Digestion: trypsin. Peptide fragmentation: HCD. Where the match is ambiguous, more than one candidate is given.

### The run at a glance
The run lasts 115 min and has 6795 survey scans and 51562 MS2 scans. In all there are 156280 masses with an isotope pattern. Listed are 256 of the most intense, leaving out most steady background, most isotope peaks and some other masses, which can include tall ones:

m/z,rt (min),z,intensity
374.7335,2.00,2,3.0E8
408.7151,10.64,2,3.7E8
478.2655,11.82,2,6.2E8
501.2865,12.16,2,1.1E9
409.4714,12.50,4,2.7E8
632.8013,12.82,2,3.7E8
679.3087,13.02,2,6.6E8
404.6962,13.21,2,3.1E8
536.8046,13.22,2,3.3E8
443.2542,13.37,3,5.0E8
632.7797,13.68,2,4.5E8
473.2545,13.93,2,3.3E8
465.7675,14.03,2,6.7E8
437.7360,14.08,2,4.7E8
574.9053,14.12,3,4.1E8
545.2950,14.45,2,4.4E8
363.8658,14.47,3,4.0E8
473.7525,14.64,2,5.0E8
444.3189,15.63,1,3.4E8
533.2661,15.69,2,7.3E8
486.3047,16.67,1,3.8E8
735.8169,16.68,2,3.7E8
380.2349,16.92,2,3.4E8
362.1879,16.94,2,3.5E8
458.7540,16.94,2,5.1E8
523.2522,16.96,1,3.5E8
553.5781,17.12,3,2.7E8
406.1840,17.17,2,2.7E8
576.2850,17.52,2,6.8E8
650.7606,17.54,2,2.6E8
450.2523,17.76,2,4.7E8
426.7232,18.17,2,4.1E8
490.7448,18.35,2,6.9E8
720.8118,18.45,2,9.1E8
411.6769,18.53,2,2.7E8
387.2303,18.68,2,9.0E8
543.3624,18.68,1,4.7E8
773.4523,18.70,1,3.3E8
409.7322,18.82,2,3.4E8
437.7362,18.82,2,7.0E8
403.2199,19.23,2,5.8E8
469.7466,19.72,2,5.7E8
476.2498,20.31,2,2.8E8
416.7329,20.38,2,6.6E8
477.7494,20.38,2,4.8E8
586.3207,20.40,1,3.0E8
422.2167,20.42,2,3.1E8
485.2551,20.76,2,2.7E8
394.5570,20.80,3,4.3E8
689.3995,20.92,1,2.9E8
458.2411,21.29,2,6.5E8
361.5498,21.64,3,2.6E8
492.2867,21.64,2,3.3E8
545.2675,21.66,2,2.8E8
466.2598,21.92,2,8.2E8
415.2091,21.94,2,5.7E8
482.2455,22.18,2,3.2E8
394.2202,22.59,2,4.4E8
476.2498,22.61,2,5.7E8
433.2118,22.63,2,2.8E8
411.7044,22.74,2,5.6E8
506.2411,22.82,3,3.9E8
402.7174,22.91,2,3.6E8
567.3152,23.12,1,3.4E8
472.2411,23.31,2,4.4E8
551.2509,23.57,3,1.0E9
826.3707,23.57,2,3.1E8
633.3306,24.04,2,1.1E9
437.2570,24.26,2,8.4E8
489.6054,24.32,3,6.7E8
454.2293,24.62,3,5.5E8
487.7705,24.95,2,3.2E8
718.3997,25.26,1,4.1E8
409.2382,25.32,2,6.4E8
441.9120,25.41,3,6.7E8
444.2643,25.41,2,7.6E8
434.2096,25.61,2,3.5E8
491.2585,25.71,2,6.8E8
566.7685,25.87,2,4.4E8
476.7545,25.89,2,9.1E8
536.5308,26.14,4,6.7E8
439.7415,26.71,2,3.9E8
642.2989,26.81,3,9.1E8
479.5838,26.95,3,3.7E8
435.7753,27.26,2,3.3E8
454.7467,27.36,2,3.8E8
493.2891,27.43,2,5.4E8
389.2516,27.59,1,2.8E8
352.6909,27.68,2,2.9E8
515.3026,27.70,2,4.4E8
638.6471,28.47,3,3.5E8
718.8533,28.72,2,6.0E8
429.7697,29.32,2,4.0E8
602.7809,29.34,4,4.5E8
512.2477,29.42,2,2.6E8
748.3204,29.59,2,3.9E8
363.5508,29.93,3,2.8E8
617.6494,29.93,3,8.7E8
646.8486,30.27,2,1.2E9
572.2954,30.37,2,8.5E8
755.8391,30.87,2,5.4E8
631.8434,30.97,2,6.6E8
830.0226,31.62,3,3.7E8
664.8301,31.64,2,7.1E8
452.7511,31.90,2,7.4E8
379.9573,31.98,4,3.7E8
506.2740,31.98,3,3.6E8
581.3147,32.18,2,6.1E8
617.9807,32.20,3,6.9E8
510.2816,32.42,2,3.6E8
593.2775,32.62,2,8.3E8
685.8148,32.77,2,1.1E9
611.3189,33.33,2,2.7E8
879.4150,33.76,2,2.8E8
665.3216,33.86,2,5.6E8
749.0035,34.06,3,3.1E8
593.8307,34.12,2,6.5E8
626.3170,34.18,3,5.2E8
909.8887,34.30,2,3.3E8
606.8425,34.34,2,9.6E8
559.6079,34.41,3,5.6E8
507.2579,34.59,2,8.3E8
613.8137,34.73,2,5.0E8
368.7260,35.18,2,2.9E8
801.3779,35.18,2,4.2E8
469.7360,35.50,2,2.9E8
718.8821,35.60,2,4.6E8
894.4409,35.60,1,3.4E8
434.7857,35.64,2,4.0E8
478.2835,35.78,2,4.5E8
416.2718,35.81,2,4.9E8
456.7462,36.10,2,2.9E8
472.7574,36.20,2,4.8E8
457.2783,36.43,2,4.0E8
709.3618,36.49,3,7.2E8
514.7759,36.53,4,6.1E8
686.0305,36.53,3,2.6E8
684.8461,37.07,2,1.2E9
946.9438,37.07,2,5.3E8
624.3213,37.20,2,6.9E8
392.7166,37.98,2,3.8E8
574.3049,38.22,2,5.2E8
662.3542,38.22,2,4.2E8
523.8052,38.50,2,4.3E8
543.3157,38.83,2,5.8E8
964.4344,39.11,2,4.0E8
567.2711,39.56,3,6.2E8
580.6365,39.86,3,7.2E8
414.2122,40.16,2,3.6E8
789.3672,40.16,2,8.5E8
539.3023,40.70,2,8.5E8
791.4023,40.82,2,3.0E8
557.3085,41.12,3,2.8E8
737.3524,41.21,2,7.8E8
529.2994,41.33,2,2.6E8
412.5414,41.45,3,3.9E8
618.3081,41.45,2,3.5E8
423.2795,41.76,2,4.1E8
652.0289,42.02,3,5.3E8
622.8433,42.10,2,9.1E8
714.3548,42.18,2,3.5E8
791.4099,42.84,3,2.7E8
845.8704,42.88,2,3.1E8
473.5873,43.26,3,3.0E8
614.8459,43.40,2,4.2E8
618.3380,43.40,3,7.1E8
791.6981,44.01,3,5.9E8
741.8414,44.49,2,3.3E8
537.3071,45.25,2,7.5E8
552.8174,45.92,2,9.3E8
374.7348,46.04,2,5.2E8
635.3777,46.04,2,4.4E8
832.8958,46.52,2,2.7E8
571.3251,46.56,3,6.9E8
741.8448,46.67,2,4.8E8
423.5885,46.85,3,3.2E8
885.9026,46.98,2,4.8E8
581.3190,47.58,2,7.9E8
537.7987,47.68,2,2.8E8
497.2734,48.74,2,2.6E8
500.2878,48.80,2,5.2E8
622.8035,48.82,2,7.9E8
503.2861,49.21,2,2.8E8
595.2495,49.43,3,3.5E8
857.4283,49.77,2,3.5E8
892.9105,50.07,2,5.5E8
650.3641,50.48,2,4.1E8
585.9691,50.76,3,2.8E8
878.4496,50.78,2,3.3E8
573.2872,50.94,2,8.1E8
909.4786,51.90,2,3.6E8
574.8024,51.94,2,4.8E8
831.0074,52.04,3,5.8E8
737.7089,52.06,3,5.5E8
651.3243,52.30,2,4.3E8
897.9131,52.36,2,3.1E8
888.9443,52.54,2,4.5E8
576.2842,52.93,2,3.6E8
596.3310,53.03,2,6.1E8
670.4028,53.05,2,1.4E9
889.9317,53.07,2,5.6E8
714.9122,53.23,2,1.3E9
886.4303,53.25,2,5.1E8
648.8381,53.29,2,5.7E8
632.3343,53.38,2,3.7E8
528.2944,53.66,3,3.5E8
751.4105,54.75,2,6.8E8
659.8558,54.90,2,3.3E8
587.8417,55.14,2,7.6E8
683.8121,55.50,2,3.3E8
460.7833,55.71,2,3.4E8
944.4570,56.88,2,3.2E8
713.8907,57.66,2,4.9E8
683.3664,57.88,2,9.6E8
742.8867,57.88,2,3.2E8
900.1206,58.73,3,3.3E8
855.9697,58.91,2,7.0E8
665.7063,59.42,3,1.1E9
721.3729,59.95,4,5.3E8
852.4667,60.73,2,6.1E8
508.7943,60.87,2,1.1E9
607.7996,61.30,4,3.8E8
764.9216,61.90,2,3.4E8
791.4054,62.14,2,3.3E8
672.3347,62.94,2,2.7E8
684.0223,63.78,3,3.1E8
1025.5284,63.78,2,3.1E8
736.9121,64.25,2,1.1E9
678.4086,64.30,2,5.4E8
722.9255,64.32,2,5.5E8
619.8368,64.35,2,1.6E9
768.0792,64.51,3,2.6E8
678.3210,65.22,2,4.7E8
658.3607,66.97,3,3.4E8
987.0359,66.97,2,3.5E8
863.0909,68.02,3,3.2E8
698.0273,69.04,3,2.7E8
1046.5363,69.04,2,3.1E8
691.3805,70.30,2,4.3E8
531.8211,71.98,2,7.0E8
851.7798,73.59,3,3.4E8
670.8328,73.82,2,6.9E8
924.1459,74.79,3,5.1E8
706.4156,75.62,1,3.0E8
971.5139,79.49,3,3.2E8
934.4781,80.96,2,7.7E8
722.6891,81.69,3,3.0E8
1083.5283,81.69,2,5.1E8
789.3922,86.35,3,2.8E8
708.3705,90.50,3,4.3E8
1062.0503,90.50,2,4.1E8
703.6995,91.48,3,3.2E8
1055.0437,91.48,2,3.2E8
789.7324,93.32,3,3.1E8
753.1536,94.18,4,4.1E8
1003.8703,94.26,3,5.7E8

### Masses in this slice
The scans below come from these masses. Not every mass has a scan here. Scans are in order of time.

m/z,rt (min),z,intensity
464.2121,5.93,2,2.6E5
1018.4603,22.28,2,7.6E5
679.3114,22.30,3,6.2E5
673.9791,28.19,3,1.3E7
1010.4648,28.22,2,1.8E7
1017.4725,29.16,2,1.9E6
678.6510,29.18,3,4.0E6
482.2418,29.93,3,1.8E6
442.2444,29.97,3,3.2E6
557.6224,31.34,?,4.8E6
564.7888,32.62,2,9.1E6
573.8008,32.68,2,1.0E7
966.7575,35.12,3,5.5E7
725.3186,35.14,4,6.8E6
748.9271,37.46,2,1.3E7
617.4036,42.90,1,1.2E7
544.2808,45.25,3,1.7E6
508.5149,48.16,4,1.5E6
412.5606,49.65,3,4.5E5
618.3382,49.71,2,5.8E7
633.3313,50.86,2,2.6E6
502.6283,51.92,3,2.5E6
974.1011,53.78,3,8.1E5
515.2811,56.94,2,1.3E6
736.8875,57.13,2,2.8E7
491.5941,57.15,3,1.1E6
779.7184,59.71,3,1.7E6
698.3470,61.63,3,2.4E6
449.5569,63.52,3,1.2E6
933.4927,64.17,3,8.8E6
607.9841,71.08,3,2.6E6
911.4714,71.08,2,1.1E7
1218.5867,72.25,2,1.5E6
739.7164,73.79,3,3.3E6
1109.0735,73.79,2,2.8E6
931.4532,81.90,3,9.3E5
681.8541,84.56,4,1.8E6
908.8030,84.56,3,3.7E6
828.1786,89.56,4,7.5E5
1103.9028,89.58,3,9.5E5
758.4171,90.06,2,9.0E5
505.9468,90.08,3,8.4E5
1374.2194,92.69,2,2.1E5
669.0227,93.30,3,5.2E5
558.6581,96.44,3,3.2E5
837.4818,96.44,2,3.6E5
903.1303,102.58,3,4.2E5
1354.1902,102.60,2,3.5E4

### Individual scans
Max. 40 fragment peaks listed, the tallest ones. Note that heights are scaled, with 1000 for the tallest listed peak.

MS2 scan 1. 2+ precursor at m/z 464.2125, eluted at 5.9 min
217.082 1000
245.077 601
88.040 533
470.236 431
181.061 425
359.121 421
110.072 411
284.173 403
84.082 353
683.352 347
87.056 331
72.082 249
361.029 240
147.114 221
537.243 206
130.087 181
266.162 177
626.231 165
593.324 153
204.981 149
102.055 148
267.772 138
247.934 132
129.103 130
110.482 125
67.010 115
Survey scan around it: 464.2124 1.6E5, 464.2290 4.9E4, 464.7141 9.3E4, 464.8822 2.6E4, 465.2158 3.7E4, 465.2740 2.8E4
Assignments: y1+ at 147.114, y2+ at 284.173, y4+ at 470.236, y6+ at 683.352, b2+ at 245.077, b3+ at 359.121, y1-H2O+ at 129.103, y1-NH3+ at 130.087, y2-H2O+ at 266.162, a1+ at 88.040, a2+ at 217.082, Imm-V at 72.082, Imm-K-NH3 at 84.082, Imm-N at 87.056, Imm-E at 102.055, Imm-H at 110.072
Suggested sequence: DENVGEHK
ID confidence: almost certain, 99%

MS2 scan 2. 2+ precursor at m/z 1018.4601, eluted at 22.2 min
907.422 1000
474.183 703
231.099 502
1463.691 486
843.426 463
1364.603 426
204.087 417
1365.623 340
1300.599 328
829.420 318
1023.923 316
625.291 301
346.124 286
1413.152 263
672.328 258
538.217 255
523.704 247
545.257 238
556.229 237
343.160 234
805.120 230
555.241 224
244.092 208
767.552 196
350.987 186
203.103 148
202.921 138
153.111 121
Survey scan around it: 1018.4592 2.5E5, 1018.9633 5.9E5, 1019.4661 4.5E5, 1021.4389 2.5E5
Assignments: y5+ at 625.291, y8+ at 907.422, y12+ at 1364.603, y13+ at 1463.691, b2+ at 231.099, b3+ at 346.124, b4+ at 474.183, b6+ at 672.328, y8-CH4SO+ at 843.426, y12-CH4SO+ at 1300.599, b5-H2O+ at 555.241, b5-NH3+ at 556.229, a2+ at 203.103, internal DQ at 244.092, internal DQV at 343.160
Suggested sequence: TEDQVVAEEQPNATM[Oxidation]ETK
ID confidence: highly likely, 90%

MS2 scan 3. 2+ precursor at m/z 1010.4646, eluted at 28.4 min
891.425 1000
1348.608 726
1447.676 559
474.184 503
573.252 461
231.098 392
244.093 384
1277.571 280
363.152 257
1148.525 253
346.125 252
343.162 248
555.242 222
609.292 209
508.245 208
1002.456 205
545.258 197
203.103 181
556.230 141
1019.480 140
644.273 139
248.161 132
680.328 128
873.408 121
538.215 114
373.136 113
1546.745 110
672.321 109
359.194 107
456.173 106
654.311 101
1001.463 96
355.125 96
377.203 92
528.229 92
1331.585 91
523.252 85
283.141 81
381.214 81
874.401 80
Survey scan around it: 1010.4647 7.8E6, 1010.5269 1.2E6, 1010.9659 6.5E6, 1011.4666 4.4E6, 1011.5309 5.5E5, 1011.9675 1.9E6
Against scan 2, this peptide measures about 15.99 Da lighter. Recurring here: scan 2's b2+, b3+, b4+ and b6+. Moved by the same mass: scan 2's y5+ to 609.292, y8+ to 891.425, y12+ to 1348.608, y13+ to 1447.676.
Assignments: y2+ at 248.161, y3+ at 377.203, y4+ at 508.245, y5+ at 609.292, y6+ at 680.328, y8+ at 891.425, y9+ at 1019.480, y10+ at 1148.525, y11+ at 1277.571, y12+ at 1348.608, y13+ at 1447.676, y14+ at 1546.745, b2+ at 231.098, b3+ at 346.125, b4+ at 474.184, b5+ at 573.252, b6+ at 672.321, y3-H2O+ at 359.194, y8-H2O+ at 873.408, y8-NH3+ at 874.401, y9-NH3+ at 1002.456, y12-NH3+ at 1331.585, b4-H2O+ at 456.173, b5-H2O+ at 555.242, b5-NH3+ at 556.230, b6-H2O+ at 654.311, a2+ at 203.103, a5+ at 545.258, prec-H2O++ at 1001.463, internal DQ at 244.093, internal PNA at 283.141, internal DQV at 343.162, internal EDQ-H2O at 355.125, internal EDQ at 373.136, internal PNATME at 644.273
Suggested sequence: TEDQVVAEEQPNATMETK
ID confidence: almost certain, 99%

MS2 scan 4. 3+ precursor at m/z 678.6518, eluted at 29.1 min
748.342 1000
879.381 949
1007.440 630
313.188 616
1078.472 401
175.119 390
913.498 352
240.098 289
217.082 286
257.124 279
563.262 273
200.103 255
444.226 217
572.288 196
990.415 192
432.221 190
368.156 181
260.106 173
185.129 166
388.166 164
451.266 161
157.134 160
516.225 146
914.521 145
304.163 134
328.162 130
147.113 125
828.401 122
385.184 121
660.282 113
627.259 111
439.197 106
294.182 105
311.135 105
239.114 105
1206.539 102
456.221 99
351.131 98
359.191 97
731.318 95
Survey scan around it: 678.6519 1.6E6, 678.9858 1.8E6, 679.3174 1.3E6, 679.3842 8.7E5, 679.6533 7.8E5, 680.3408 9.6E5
Assignments: y1+ at 175.119, y2+ at 304.163, y3+ at 432.221, y4+ at 563.262, y6+ at 748.342, y7+ at 879.381, y8+ at 1007.440, y9+ at 1078.472, y10+ at 1206.539, b2+ at 185.129, b3+ at 313.188, b4+ at 444.226, b5+ at 572.288, b7+ at 828.401, y5-NH3+ at 660.282, y6-NH3+ at 731.318, y8-NH3+ at 990.415, a2+ at 157.134, internal AQ at 200.103, internal QQ at 257.124, internal QM at 260.106, internal QQA at 328.162, internal QQQ at 385.184, internal QMQ at 388.166, internal QQQA at 456.221, internal QMQQ at 516.225
Suggested sequence: IAQMQQQQAQMANMQER
ID confidence: almost certain, 99%

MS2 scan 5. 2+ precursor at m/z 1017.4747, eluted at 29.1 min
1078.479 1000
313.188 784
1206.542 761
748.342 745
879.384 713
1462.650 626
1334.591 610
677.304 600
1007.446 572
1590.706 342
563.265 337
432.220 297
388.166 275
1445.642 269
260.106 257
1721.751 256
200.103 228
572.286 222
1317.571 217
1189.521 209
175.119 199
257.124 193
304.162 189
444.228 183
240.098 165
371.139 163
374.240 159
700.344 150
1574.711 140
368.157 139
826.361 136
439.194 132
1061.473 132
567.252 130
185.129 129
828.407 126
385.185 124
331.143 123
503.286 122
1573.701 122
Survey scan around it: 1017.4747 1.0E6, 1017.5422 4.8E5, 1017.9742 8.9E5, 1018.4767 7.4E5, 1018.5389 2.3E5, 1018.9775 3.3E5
The same neutral mass as scan 4, in a different charge state and at about the same time. Shared peaks include that scan's y2+, y3+, y4+, y6+, y7+, y8+, y9+ and y10+.
Assignments: y1+ at 175.119, y2+ at 304.162, y3+ at 432.220, y4+ at 563.265, y5+ at 677.304, y6+ at 748.342, y7+ at 879.384, y8+ at 1007.446, y9+ at 1078.479, y10+ at 1206.542, y11+ at 1334.591, y12+ at 1462.650, y13+ at 1590.706, y14+ at 1721.751, b2+ at 185.129, b3+ at 313.188, b4+ at 444.228, b5+ at 572.286, b6+ at 700.344, b7+ at 828.407, y10-NH3+ at 1189.521, y11-NH3+ at 1317.571, y12-NH3+ at 1445.642, y13-NH3+ at 1573.701, internal AQ at 200.103, internal QQ at 257.124, internal QM at 260.106, internal AQM at 331.143, internal QQQ at 385.185, internal QMQ at 388.166, y13-NH3+ iso1 at 1574.711
Suggested sequence: IAQMQQQQAQMANMQER
ID confidence: almost certain, 99%

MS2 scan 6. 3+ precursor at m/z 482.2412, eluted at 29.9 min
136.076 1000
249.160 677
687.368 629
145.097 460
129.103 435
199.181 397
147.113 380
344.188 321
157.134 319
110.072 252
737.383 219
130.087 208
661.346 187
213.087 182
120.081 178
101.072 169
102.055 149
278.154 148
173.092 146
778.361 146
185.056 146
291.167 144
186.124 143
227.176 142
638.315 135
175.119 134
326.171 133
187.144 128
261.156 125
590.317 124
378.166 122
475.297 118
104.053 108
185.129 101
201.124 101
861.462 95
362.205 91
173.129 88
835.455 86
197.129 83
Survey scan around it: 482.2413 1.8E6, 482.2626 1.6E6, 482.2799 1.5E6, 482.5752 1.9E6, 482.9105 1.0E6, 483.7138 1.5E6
Assignments: y1+ at 147.113, y2+ at 278.154, b2+ at 173.092, y1-H2O+ at 129.103, y1-NH3+ at 130.087, a2+ at 145.097, Imm-E at 102.055, Imm-M at 104.053, Imm-H at 110.072
Suggested sequence: TATLDHTANELMK
ID confidence: highly likely, 90%

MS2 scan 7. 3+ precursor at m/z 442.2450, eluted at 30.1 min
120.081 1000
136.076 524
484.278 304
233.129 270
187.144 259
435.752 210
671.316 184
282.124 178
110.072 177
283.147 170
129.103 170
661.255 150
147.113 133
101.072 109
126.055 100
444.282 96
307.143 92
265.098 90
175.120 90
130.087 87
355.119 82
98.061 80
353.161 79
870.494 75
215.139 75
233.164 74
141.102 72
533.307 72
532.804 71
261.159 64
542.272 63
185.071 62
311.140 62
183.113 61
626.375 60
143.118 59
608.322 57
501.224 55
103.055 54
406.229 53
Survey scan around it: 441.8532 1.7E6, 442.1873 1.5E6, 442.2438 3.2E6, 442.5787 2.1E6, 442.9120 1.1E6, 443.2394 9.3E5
Assignments: y1+ at 147.113, y4+ at 406.229, y6+ at 608.322, b2+ at 261.159, y1-H2O+ at 129.103, y1-NH3+ at 130.087, a2+ at 233.164, Imm-Q at 101.072, Imm-F at 120.081
Suggested sequence: LFASQVATTATSK
ID confidence: highly likely, 85%
Competing matches: PYPPPFPTRPR, less likely, 10%
Different peptides fit this precursor.

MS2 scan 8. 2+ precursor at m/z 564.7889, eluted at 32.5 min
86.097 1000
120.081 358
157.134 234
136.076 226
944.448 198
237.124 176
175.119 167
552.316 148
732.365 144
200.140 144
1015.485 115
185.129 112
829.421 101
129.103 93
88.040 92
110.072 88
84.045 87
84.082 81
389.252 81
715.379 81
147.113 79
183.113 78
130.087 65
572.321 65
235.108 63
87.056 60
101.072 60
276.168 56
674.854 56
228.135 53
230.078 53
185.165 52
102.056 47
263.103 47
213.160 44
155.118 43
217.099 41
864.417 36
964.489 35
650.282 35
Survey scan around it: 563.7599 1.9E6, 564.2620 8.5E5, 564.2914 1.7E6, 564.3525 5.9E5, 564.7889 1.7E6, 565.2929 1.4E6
Assignments: y1+ at 175.119, y2+ at 276.168, y3+ at 389.252, y4+ at 552.316, y5+ at 715.379, y6+ at 829.421, y7+ at 944.448, y8+ at 1015.485, b2+ at 185.129, a2+ at 157.134, internal DN at 230.078, Imm-L/I at 86.097, Imm-N at 87.056, Imm-D at 88.040, Imm-Y at 136.076
Suggested sequence: LADNYYLTR
ID confidence: almost certain, 99%

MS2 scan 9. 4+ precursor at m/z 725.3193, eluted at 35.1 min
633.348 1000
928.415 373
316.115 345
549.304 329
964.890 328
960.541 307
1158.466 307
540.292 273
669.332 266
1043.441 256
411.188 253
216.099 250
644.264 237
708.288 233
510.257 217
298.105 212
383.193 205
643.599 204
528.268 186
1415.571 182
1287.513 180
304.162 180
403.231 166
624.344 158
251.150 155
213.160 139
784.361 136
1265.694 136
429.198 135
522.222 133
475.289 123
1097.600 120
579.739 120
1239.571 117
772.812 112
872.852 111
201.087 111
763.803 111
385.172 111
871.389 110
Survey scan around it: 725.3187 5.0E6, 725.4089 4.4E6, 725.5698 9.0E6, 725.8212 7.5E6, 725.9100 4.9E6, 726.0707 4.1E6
Assignments: y2+ at 304.162, y3+ at 403.231, y4+ at 540.292, y5+ at 669.332, y6+ at 784.361, y7+ at 871.389, y8+ at 928.415, y9+ at 1043.441, y9++ at 522.222, y10+ at 1158.466, y10++ at 579.739, y11+ at 1287.513, y11++ at 644.264, y13+ at 1415.571, y13++ at 708.288, y14++ at 772.812, y16++ at 872.852, y18++ at 964.890, y18+++ at 643.599, b3+ at 316.115, b4+ at 429.198, b5+ at 528.268, y14-H2O++ at 763.803, b3-H2O+ at 298.105, b4-H2O+ at 411.188, b5-H2O+ at 510.257, internal AE at 201.087, internal IV at 213.160, internal AGS at 216.099, internal PSAE at 385.172
Suggested sequence: EGEIVLAGSNPSAEEGAEDDGSDEHVER
ID confidence: almost certain, 99%

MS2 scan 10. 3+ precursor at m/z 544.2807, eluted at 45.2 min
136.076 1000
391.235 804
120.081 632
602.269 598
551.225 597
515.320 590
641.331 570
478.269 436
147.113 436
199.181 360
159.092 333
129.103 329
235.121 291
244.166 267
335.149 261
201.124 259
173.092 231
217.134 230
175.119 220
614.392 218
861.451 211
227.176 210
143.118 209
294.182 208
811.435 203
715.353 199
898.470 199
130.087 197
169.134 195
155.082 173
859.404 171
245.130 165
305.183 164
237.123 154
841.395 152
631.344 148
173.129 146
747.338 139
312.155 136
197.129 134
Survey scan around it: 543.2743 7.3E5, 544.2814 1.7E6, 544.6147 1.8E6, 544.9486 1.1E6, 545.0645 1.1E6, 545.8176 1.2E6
Assignments: y1+ at 147.113, y2+ at 294.182, y3+ at 391.235, y4+ at 478.269, y5+ at 641.331, y7+ at 811.435, y8+ at 898.470, y1-H2O+ at 129.103, y1-NH3+ at 130.087, b6-H2O+ at 602.269, b7-H2O+ at 715.353, b9-H2O+ at 859.404, a2+ at 173.092, internal LS-CO at 173.129, internal LS at 201.124, internal PF-CO at 217.134, internal PH at 235.121, internal PF at 245.130, Imm-F at 120.081, Imm-Y at 136.076
Suggested sequence: EAPHQGLSGLYSPFK
ID confidence: almost certain, 99%

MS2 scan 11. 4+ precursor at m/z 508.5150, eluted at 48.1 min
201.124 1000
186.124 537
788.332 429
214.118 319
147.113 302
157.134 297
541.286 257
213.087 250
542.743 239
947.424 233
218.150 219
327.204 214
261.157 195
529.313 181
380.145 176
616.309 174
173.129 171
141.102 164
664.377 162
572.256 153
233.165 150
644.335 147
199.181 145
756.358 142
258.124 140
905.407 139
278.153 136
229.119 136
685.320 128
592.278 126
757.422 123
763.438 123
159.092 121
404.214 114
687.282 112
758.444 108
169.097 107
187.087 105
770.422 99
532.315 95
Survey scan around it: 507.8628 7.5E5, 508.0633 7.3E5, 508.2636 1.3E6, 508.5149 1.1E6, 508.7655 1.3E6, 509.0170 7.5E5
Assignments: y1+ at 147.113, y2+ at 218.150, y4+ at 404.214, y7+ at 763.438, y17+++ at 616.309, y2-NH3+ at 201.124, a2+ at 157.134
Suggested sequence: ALGRPDTSGFEHVFIGEAK
ID confidence: highly likely, 90%

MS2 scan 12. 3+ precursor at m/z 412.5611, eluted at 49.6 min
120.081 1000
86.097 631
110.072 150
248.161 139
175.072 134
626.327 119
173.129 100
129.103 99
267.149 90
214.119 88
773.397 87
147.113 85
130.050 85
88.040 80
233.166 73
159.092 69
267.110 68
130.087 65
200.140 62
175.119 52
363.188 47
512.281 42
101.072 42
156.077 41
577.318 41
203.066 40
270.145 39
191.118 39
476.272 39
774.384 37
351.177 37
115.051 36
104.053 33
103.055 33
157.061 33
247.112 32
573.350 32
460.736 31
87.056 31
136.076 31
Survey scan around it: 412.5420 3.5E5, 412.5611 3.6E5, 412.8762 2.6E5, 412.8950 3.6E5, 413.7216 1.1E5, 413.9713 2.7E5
Assignments: y1+ at 147.113, y2+ at 248.161, y3+ at 363.188, y4+ at 476.272, y5+ at 577.318, b2+ at 214.119, b5+ at 512.281, y1-H2O+ at 129.103, y1-NH3+ at 130.087, Imm-L/I at 86.097, Imm-N at 87.056, Imm-D at 88.040, Imm-Q at 101.072, Imm-F at 120.081
Suggested sequence: VNIGQFTLDTK
ID confidence: almost certain, 99%

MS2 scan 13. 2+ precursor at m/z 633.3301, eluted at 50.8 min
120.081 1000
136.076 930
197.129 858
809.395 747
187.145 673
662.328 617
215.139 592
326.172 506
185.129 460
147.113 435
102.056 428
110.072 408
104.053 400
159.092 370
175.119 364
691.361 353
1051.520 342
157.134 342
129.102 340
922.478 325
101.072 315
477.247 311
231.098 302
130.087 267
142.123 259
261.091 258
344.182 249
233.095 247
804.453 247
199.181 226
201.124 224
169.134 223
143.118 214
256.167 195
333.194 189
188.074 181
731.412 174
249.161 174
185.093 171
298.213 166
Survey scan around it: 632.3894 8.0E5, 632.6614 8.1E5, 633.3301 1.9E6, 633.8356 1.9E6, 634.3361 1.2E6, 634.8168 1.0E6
Assignments: y1+ at 147.113, y2+ at 333.194, y4+ at 477.247, y6+ at 662.328, y7+ at 809.395, y8+ at 922.478, y9+ at 1051.520, b2+ at 215.139, b3+ at 344.182, y1-H2O+ at 129.102, y1-NH3+ at 130.087, b2-H2O+ at 197.129, b3-H2O+ at 326.172, a2+ at 187.145, internal TE at 231.098, Imm-Q at 101.072, Imm-E at 102.056, Imm-F at 120.081, Imm-W at 159.092
Suggested sequence: LTELFGQGSWK
ID confidence: almost certain, 99%

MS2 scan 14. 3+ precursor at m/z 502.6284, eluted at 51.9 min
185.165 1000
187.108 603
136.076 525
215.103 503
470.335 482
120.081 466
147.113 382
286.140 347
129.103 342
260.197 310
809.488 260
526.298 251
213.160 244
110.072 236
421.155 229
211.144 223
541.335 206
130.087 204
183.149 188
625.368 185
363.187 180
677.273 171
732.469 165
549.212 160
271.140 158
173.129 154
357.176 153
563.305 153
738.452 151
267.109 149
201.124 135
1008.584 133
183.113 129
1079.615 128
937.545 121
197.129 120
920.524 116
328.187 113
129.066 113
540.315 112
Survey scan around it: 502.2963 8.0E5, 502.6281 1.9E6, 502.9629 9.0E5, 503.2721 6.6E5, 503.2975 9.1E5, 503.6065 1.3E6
Assignments: y1+ at 147.113, y2+ at 260.197, y4+ at 526.298, y5+ at 625.368, y6+ at 738.452, y7+ at 809.488, y8+ at 937.545, y9+ at 1008.584, y10+ at 1079.615, y10++ at 540.315, b2+ at 213.160, b3+ at 328.187, y1-H2O+ at 129.103, y1-NH3+ at 130.087, y8-NH3+ at 920.524, a2+ at 185.165, internal AAQ at 271.140, internal DVA at 286.140, internal DVAA at 357.176, Imm-H at 110.072
Suggested sequence: LVDVAAQAIVHELK
ID confidence: almost certain, 99%
Further peaks fit a co-eluting peptide: C[Carbamidomethyl]PYQQVYVPILK [z=3] - b3+ at 421.155, y4+ at 470.335, b4+ at 549.212, b5+ at 677.273, y6+ at 732.469

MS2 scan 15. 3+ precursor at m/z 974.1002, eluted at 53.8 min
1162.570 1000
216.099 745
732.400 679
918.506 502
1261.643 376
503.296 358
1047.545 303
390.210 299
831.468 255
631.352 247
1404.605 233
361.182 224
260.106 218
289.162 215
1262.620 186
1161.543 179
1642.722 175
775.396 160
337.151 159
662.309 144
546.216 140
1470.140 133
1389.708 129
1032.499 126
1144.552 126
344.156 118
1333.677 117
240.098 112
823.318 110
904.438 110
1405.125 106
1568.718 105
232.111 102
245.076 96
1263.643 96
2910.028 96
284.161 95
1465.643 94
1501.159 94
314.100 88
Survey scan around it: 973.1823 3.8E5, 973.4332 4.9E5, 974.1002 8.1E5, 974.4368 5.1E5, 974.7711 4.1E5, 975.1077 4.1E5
Assignments: y2+ at 289.162, y3+ at 390.210, y4+ at 503.296, y5+ at 631.352, y6+ at 732.400, y7+ at 831.468, y8+ at 918.506, y9+ at 1047.545, y10+ at 1162.570, y11+ at 1261.643, y12+ at 1389.708, b8+ at 823.318, y10-H2O+ at 1144.552, internal SQ at 216.099, internal DE at 245.076, internal SQQ at 344.156
Suggested sequence: GNFDSSSQYQSDSQQVDESVTQLTNR
ID confidence: highly likely, 90%

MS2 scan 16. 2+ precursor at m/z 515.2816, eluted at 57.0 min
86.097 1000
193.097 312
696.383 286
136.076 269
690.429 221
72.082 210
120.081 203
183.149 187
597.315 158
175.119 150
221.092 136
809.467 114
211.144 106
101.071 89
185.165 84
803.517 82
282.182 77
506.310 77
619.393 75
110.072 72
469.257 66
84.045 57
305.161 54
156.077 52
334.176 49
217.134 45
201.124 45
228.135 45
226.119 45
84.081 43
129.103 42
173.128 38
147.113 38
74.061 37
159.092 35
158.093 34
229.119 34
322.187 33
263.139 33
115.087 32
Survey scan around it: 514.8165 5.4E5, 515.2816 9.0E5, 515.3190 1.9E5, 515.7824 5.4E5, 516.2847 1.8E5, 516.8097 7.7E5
Assignments: y1+ at 175.119, y2+ at 322.187, y3+ at 469.257, y4+ at 597.315, y5+ at 696.383, y6+ at 809.467, b2+ at 221.092, b3+ at 334.176, y1-NH3+ at 158.093, y2-NH3+ at 305.161, a2+ at 193.097, internal VQ at 228.135, Imm-V at 72.082, Imm-Q-NH3 at 84.045, Imm-L/I at 86.097, Imm-Q at 101.071, Imm-F at 120.081, Imm-Y at 136.076
Suggested sequence: GYIVQFFR
ID confidence: almost certain, 99%
Further peaks fit a co-eluting peptide: GAPLAIIAFR [z=2] - b3+ at 226.119, y4+ at 506.310, y5+ at 619.393, y6+ at 690.429, y7+ at 803.517

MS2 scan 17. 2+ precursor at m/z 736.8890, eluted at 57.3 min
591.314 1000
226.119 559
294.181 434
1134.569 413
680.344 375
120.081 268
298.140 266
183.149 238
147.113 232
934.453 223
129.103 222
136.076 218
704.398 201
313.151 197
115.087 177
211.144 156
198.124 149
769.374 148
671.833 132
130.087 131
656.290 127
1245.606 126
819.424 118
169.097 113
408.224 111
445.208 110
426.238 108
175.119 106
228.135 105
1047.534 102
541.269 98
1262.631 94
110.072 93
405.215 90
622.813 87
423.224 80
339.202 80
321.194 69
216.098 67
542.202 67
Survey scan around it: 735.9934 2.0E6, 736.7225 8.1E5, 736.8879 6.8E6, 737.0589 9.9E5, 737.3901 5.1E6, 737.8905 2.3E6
Assignments: y1+ at 147.113, y2+ at 294.181, y3+ at 423.224, y5+ at 591.314, y6+ at 704.398, y7+ at 819.424, y8+ at 934.453, y9+ at 1047.534, y10+ at 1134.569, y11+ at 1262.631, y12++ at 680.344, b2+ at 211.144, b3+ at 339.202, b4+ at 426.238, b7+ at 769.374, y1-H2O+ at 129.103, y1-NH3+ at 130.087, y3-H2O+ at 405.215, y11-NH3+ at 1245.606, y11-H2O++ at 622.813, y12-NH3++ at 671.833, b3-H2O+ at 321.194, b4-H2O+ at 408.224, a2+ at 183.149, internal PA at 169.097, internal PQ-CO at 198.124, internal QS at 216.098, internal PQ at 226.119, internal PAE at 298.140, internal PQS at 313.151, internal PAEF at 445.208, internal PQSLDD at 656.290, Imm-F at 120.081
Suggested sequence: LPQSLDDIPAEFK
ID confidence: almost certain, 99%

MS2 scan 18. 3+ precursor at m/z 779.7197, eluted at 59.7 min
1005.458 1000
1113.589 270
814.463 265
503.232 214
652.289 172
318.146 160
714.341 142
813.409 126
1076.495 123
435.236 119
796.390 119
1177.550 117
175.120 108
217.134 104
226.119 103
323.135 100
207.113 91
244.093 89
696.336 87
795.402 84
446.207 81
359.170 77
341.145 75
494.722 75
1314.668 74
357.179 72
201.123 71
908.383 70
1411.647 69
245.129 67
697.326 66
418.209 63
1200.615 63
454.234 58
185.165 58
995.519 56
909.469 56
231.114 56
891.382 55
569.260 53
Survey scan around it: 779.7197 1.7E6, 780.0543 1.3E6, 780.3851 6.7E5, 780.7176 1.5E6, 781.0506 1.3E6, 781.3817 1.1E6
Assignments: y1+ at 175.120, y3+ at 435.236, y5+ at 652.289, y8+ at 1005.458, y8++ at 503.232, y9+ at 1076.495, y10+ at 1177.550, y12+ at 1411.647, b6+ at 714.341, b7+ at 813.409, y3-NH3+ at 418.209, y7-NH3+ at 891.382, y8-NH3++ at 494.722, b3-NH3+ at 341.145, b4-NH3+ at 454.234, b5-NH3+ at 569.260, b6-H2O+ at 696.336, b7-H2O+ at 795.402, b7-NH3+ at 796.390, b8-NH3+ at 909.469, b9-H2O+ at 995.519, b12-H2O+ at 1314.668, internal LS at 201.123, internal PQ at 226.119, internal DQ at 244.093, internal QID at 357.179
Suggested sequence: QTQIDQVLSFTAPQQGC[Carbamidomethyl]PYR
ID confidence: highly likely, 90%

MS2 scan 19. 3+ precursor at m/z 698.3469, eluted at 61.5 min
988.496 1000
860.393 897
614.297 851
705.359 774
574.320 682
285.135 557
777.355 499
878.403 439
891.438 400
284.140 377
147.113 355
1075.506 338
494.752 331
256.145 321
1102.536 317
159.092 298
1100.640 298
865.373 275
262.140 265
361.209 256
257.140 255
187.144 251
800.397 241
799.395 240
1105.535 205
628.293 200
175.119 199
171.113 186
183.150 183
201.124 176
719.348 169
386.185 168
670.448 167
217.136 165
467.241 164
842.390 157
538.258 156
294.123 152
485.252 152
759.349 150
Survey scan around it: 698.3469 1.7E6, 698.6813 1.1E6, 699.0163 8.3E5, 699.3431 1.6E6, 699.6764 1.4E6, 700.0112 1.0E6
Assignments: y1+ at 147.113, y2+ at 262.140, y3+ at 361.209, y6+ at 574.320, y7+ at 705.359, y8+ at 891.438, y9+ at 988.496, y9++ at 494.752, y10+ at 1102.536, b2+ at 285.135, b3+ at 386.185, b4+ at 485.252, b5+ at 614.297, b6+ at 777.355, b7+ at 878.403, b9+ at 1105.535, b4-H2O+ at 467.241, b6-H2O+ at 759.349, b7-H2O+ at 860.393, a2+ at 257.140, internal TV at 201.124, internal PW-CO at 256.145, internal PW at 284.140, internal PWMGGV at 628.293, Imm-W at 159.092
Suggested sequence: HFTVEYTINPWMGGVVDK
ID confidence: almost certain, 99%

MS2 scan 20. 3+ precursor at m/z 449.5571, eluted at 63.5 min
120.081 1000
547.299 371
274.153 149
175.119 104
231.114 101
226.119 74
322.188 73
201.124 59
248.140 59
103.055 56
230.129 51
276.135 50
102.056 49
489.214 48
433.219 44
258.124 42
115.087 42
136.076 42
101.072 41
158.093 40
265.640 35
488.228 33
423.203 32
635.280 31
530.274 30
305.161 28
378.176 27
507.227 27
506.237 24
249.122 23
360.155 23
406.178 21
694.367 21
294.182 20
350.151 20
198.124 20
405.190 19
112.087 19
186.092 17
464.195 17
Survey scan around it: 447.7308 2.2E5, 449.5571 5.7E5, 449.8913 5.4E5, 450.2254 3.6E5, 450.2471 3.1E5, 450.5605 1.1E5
Assignments: y1+ at 175.119, y2+ at 322.188, y4+ at 547.299, y4++ at 274.153, y5+ at 694.367, b2+ at 276.135, b3+ at 423.203, y1-NH3+ at 158.093, y2-NH3+ at 305.161, y3-NH3+ at 433.219, y4-NH3+ at 530.274, y4-NH3++ at 265.640, b2-H2O+ at 258.124, b3-H2O+ at 405.190, b3-NH3+ at 406.178, b4-H2O+ at 506.237, b4-NH3+ at 507.227, b5-H2O+ at 635.280, a1+ at 101.072, a2+ at 248.140, internal PQ-CO at 198.124, internal PQ at 226.119, internal FT-H2O at 231.114, internal FT at 249.122, Imm-E at 102.056, Imm-R-NH3 at 112.087, Imm-F at 120.081
Suggested sequence: QFFTEFPQFR
ID confidence: almost certain, 99%

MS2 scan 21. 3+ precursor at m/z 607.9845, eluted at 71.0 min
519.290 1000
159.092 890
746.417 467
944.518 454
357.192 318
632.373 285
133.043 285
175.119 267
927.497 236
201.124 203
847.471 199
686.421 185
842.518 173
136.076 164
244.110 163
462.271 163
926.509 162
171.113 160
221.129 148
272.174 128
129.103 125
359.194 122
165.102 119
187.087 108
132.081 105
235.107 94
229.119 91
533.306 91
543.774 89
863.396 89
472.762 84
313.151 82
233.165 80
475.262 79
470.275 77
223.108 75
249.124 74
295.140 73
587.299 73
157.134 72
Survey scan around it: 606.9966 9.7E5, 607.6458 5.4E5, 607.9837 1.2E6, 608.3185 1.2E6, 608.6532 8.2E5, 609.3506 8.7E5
Assignments: y1+ at 175.119, y4+ at 462.271, y5+ at 519.290, y6+ at 632.373, y7+ at 746.417, y8+ at 847.471, y9+ at 944.518, y9++ at 472.762, b2+ at 171.113, b3+ at 357.192, b4+ at 470.275, y9-H2O+ at 926.509, y9-NH3+ at 927.497, y10-H2O++ at 543.774, internal TV at 201.124, internal TF-CO at 221.129, internal GW at 244.110, internal TF at 249.124, internal PTN-H2O at 295.140, internal PTN at 313.151, internal LGST at 359.194, Imm-C(cam) at 133.043, Imm-W at 159.092
Suggested sequence: LGWLTFC[Carbamidomethyl]PTNLGSTVR
ID confidence: almost certain, 99%

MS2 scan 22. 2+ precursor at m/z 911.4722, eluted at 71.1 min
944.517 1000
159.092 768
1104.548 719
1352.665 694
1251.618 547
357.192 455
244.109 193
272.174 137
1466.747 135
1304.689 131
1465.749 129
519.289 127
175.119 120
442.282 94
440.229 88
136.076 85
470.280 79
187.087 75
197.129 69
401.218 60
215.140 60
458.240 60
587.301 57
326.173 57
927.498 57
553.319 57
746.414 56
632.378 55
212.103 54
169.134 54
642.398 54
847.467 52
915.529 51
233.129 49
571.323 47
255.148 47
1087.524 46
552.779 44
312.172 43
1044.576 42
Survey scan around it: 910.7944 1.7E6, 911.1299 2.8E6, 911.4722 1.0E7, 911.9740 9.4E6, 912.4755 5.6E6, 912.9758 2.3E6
The same neutral mass as scan 21, in a different charge state and at about the same time. Shared peaks include that scan's b3+, b4+, y1+, y5+, y6+, y7+, y8+ and y9+.
Assignments: y1+ at 175.119, y5+ at 519.289, y6+ at 632.378, y7+ at 746.414, y8+ at 847.467, y9+ at 944.517, y10+ at 1104.548, y10++ at 552.779, y11+ at 1251.618, y12+ at 1352.665, y13+ at 1465.749, b3+ at 357.192, b4+ at 470.280, b5+ at 571.323, y9-NH3+ at 927.498, y10-NH3+ at 1087.524, b5-H2O+ at 553.319, a4+ at 442.282, internal LT-H2O at 197.129, internal LT at 215.140, internal GW at 244.109, internal WLT at 401.218, internal GWLT at 458.240, Imm-W at 159.092, y13+ iso1 at 1466.747
Suggested sequence: LGWLTFC[Carbamidomethyl]PTNLGSTVR
ID confidence: almost certain, 99%

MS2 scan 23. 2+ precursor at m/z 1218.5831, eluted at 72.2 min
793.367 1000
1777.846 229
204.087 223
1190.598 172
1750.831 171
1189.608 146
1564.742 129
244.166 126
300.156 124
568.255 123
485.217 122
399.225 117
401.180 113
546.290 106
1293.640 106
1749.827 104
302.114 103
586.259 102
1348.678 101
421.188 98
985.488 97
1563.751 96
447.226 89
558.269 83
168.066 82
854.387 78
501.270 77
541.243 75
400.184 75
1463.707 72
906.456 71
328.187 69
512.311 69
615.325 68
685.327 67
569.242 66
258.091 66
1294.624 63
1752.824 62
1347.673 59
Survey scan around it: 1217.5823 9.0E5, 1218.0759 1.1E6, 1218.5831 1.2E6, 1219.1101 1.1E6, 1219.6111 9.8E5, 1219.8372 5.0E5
Assignments: y2+ at 244.166, y5+ at 615.325, y10+ at 1189.608, y12+ at 1347.673, y14+ at 1563.751, y15+ at 1749.827, b4+ at 400.184, b5+ at 586.259, b6+ at 685.327, b5-H2O+ at 568.255, b5-NH3+ at 569.242, b7-NH3+ at 854.387, a5+ at 558.269, internal DWV at 401.180, y12+ iso1 at 1348.678, y14+ iso1 at 1564.742, y15+ iso1 at 1750.831
Suggested sequence: VGQDWVWTDGTPSNYINWAPK as its M+2 isotope
ID confidence: highly likely, 90%

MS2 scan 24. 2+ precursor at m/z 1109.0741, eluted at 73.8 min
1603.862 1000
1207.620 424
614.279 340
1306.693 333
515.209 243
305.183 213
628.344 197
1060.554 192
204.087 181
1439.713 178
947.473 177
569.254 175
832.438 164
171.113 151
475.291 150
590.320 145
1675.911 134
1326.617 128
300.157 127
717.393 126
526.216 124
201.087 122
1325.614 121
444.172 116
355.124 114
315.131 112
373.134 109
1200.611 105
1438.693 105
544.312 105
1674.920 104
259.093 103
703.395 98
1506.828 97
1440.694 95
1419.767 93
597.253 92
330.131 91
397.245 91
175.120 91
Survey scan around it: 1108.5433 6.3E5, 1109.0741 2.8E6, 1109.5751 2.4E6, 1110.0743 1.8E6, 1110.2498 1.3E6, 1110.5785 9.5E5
Assignments: y3+ at 305.183, y5+ at 475.291, y6+ at 590.320, y7+ at 703.395, y8+ at 832.438, y9+ at 947.473, y10+ at 1060.554, y11+ at 1207.620, y12+ at 1306.693, y13+ at 1419.767, y14+ at 1506.828, y15+ at 1603.862, y16+ at 1674.920, b2+ at 171.113, b3+ at 300.157, b6+ at 614.279, b5-NH3+ at 526.216, b6-NH3+ at 597.253, internal AE at 201.087, internal EE at 259.093, internal ENA at 315.131, internal AEE at 330.131, internal EEN-H2O at 355.124, internal EEN at 373.134, internal PSIV at 397.245, internal AEEN at 444.172, internal PSIVF at 544.312, y16+ iso1 at 1675.911
Suggested sequence: VAEENAPSIVFIDEIDAVGTK
ID confidence: almost certain, 99%

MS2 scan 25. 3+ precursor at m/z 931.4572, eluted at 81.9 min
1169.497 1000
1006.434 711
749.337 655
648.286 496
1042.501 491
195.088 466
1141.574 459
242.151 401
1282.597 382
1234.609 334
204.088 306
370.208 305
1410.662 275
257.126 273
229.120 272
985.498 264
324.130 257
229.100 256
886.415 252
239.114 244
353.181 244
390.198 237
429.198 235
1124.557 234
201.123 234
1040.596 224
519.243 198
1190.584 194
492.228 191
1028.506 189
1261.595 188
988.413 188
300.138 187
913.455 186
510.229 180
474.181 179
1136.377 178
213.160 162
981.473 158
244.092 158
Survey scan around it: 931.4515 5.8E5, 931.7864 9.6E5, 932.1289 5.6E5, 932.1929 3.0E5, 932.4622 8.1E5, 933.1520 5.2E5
Assignments: y3+ at 390.198, y4+ at 519.243, y5+ at 648.286, y6+ at 749.337, y8+ at 1006.434, y9+ at 1169.497, y10+ at 1282.597, y11+ at 1410.662, b4+ at 429.198, b8+ at 886.415, b9+ at 985.498, b10+ at 1042.501, b11+ at 1141.574, y8-H2O+ at 988.413, b11-NH3+ at 1124.557, internal DL-CO at 201.123, internal VI at 213.160, internal DL at 229.120, internal LQ at 242.151, internal EN at 244.092, internal QQ at 257.126, internal IQQ at 370.208, internal TEEN at 474.181
Suggested sequence: LAEDLQTDVGVIQQLYEQTEENEK
ID confidence: almost certain, 99%

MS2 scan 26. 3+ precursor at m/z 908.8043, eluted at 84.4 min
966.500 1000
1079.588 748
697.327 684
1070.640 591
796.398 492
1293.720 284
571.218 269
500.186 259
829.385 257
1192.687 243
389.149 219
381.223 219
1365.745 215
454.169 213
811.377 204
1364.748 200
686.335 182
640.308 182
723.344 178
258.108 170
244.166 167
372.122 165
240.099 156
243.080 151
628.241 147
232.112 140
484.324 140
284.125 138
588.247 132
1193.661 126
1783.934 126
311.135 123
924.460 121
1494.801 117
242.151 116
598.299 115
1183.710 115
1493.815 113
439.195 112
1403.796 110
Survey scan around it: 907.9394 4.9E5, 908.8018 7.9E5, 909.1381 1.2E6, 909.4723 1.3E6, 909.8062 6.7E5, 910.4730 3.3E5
Assignments: y2+ at 244.166, y3+ at 381.223, y6+ at 640.308, y7+ at 697.327, y8+ at 796.398, y10+ at 966.500, y11+ at 1079.588, y12+ at 1192.687, y13+ at 1293.720, y14+ at 1364.748, y15+ at 1493.815, b3+ at 389.149, b5+ at 588.247, b8+ at 829.385, b2-NH3+ at 243.080, b3-NH3+ at 372.122, b4-NH3+ at 500.186, b5-NH3+ at 571.218, b6-NH3+ at 628.241, b8-H2O+ at 811.377, b9-H2O+ at 924.460, a2+ at 232.112, internal EQ-H2O at 240.099, internal GAI at 242.151, internal EQ at 258.108, y14+ iso1 at 1365.745
Suggested sequence: QMEQAGAILTTSEATILGLVGGSDHPK
ID confidence: almost certain, 99%

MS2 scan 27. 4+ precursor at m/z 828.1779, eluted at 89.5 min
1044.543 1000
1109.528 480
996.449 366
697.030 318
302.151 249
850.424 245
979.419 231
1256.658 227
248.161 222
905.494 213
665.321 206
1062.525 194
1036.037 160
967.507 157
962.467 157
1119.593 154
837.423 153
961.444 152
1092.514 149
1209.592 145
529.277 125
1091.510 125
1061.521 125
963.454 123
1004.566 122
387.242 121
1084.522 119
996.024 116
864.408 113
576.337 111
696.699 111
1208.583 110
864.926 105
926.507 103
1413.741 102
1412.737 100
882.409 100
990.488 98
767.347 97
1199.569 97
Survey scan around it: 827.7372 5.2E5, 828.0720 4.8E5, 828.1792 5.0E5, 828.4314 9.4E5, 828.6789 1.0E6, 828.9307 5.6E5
Assignments: y2+ at 248.161, y5+ at 576.337, y8+ at 905.494, y9+ at 1004.566, y10+ at 1119.593, y11+ at 1256.658, y13+ at 1412.737, y15++ at 837.423, y17++ at 967.507, y18++ at 996.024, y19++ at 1044.543, y19+++ at 696.699, b8+ at 882.409, b9+ at 996.449, b10+ at 1109.528, y19-NH3++ at 1036.037, b9-NH3+ at 979.419, b10-H2O+ at 1091.510, internal PGF at 302.151, internal PGFIN at 529.277, b10-H2O+ iso1 at 1092.514, y13+ iso1 at 1413.741
Suggested sequence: AGLTYNDFNILPGFINFGVHDVSLETNITK
ID confidence: highly likely, 90%

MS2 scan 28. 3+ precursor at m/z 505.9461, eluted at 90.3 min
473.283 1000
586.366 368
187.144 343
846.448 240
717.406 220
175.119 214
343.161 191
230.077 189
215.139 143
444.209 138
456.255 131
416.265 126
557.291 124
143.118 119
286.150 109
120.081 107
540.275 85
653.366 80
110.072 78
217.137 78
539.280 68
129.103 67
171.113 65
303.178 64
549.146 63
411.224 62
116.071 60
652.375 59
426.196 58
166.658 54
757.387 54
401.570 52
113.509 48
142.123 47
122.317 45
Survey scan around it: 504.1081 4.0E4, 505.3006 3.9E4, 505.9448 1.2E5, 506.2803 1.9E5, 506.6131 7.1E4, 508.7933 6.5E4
Assignments: y1+ at 175.119, y2+ at 303.178, y3+ at 416.265, y4+ at 473.283, y5+ at 586.366, y6+ at 717.406, y7+ at 846.448, b2+ at 215.139, b4+ at 444.209, b5+ at 557.291, y2-NH3+ at 286.150, y4-NH3+ at 456.255, b4-H2O+ at 426.196, b5-H2O+ at 539.280, a2+ at 187.144, internal LG-CO at 143.118, internal LG at 171.113, internal DN at 230.077, internal IDN at 343.161
Suggested sequence: TIDNLLEMLGLQR
ID confidence: almost certain, 99%

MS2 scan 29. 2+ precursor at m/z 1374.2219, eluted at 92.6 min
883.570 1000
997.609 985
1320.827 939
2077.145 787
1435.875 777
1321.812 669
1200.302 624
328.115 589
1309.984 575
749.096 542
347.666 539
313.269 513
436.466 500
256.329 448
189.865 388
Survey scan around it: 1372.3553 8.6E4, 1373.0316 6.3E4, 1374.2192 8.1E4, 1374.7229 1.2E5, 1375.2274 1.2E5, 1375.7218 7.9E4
Assignments: y8+ at 883.570, y9+ at 997.609, y12+ at 1320.827, y13+ at 1435.875, y18+ at 2077.145, b3-H2O+ at 328.115
Suggested sequence: TEDPDLPAFYYDPLINPIVLSNLK
ID confidence: about even, 60%

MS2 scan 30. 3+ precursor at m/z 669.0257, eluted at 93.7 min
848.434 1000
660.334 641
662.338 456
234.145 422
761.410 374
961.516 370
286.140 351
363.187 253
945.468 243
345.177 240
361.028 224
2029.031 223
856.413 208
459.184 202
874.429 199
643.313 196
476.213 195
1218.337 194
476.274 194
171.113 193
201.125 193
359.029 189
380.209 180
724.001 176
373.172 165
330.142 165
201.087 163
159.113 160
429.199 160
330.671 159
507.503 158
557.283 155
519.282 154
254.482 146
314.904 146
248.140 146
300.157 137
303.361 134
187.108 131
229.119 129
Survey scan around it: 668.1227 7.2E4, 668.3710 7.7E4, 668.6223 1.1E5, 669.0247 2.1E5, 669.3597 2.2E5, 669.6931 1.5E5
Assignments: y2+ at 234.145, y3+ at 363.187, y4+ at 476.274, y6+ at 662.338, y7+ at 761.410, y8+ at 848.434, y9+ at 961.516, b4+ at 476.213, b6+ at 660.334, b8+ at 874.429, b9+ at 945.468, y3-H2O+ at 345.177, b3-NH3+ at 330.142, b4-NH3+ at 459.184, b6-NH3+ at 643.313, b8-H2O+ at 856.413, a2+ at 248.140, internal SV-CO at 159.113, internal AV at 171.113, internal SV at 187.108, internal AE at 201.087, internal LS at 201.125, internal DI at 229.119, internal AVD at 286.140, internal ADI at 300.157, internal SVAD at 373.172, internal ADIE at 429.199
Suggested sequence: QFAEIAVDAVLSVADIESK
ID confidence: almost certain, 99%

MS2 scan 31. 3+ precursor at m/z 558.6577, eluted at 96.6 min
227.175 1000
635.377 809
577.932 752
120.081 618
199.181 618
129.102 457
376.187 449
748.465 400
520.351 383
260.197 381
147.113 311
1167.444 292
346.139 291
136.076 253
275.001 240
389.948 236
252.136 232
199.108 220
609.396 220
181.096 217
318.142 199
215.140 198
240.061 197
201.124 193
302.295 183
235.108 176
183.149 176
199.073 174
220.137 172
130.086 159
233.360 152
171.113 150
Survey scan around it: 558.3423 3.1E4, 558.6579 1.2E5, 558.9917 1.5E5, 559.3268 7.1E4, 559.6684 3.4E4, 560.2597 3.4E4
Assignments: y1+ at 147.113, y2+ at 260.197, y4+ at 520.351, y5+ at 635.377, y6+ at 748.465, b2+ at 227.175, b6+ at 609.396, y1-H2O+ at 129.102, y1-NH3+ at 130.086, a2+ at 199.181, internal PT-CO at 171.113, internal PT-H2O at 181.096, internal PT at 199.108, internal IDF at 376.187, Imm-F at 120.081
Suggested sequence: LLLPTAEGMIDFILK
ID confidence: almost certain, 99%

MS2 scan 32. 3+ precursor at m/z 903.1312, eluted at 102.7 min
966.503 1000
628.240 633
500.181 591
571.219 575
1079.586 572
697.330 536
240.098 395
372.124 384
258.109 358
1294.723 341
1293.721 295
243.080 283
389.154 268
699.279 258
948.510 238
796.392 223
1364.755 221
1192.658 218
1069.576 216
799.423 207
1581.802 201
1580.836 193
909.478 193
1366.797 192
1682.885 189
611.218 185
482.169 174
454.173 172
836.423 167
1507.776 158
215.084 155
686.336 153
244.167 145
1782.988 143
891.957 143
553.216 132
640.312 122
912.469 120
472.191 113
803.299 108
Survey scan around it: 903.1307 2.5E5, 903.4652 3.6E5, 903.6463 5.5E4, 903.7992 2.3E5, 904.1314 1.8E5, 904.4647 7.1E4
Against scan 26, this peptide measures about 17.02 Da lighter. Recurring here: scan 26's y2+, y6+, y7+, y8+, y10+, y11+, y13+ and y14+. Moved by the same mass: that scan's b3+ to 372.124, b5+ to 571.219.
Assignments: y2+ at 244.167, y6+ at 640.312, y7+ at 697.330, y8+ at 796.392, y9+ at 909.478, y10+ at 966.503, y11+ at 1079.586, y13+ at 1293.721, y14+ at 1364.755, y16+ at 1580.836, y19++ at 948.510, b2+ at 243.080, b3+ at 372.124, b4+ at 500.181, b5+ at 571.219, b6+ at 628.240, b7+ at 699.279, b4-H2O+ at 482.169, b6-NH3+ at 611.218, a2+ at 215.084, internal EQ-H2O at 240.098, internal EQ at 258.109, y13+ iso1 at 1294.723
Suggested sequence: [Gln->pyro-Glu]-QMEQAGAILTTSEATILGLVGGSDHPK
ID confidence: almost certain, 99%

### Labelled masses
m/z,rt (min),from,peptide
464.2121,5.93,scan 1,DENVGEHK
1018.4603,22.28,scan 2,TEDQVVAEEQPNATM[Oxidation]ETK
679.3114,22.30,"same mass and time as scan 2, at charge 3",TEDQVVAEEQPNATM[Oxidation]ETK
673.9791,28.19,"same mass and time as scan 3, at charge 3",TEDQVVAEEQPNATMETK
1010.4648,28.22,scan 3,TEDQVVAEEQPNATMETK
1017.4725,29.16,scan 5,IAQMQQQQAQMANMQER
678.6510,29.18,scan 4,IAQMQQQQAQMANMQER
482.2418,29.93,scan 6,TATLDHTANELMK
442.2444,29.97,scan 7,LFASQVATTATSK
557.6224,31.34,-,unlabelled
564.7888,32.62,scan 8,LADNYYLTR
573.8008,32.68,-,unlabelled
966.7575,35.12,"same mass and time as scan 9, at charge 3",EGEIVLAGSNPSAEEGAEDDGSDEHVER
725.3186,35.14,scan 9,EGEIVLAGSNPSAEEGAEDDGSDEHVER
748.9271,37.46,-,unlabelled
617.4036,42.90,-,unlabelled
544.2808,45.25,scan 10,EAPHQGLSGLYSPFK
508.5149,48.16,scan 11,ALGRPDTSGFEHVFIGEAK
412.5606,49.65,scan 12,VNIGQFTLDTK
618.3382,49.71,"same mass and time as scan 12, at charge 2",VNIGQFTLDTK
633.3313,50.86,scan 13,LTELFGQGSWK
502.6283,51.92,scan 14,LVDVAAQAIVHELK
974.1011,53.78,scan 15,GNFDSSSQYQSDSQQVDESVTQLTNR
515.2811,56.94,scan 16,GYIVQFFR
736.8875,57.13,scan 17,LPQSLDDIPAEFK
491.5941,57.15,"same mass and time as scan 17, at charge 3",LPQSLDDIPAEFK
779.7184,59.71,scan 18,QTQIDQVLSFTAPQQGC[Carbamidomethyl]PYR
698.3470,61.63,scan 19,HFTVEYTINPWMGGVVDK
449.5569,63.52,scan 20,QFFTEFPQFR
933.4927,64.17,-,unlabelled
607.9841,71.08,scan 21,LGWLTFC[Carbamidomethyl]PTNLGSTVR
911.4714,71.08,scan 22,LGWLTFC[Carbamidomethyl]PTNLGSTVR
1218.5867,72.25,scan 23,VGQDWVWTDGTPSNYINWAPK as its M+2 isotope
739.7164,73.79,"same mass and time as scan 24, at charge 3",VAEENAPSIVFIDEIDAVGTK
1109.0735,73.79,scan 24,VAEENAPSIVFIDEIDAVGTK
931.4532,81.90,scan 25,LAEDLQTDVGVIQQLYEQTEENEK
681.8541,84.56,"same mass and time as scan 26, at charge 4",QMEQAGAILTTSEATILGLVGGSDHPK
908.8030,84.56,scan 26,QMEQAGAILTTSEATILGLVGGSDHPK
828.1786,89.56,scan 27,AGLTYNDFNILPGFINFGVHDVSLETNITK
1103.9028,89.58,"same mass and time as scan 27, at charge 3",AGLTYNDFNILPGFINFGVHDVSLETNITK
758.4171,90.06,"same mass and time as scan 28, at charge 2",TIDNLLEMLGLQR
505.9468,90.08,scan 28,TIDNLLEMLGLQR
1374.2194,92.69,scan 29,TEDPDLPAFYYDPLINPIVLSNLK (uncertain)
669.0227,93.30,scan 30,QFAEIAVDAVLSVADIESK
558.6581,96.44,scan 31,LLLPTAEGMIDFILK
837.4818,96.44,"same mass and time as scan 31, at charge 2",LLLPTAEGMIDFILK
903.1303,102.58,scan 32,[Gln->pyro-Glu]-QMEQAGAILTTSEATILGLVGGSDHPK
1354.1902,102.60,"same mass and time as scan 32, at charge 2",[Gln->pyro-Glu]-QMEQAGAILTTSEATILGLVGGSDHPK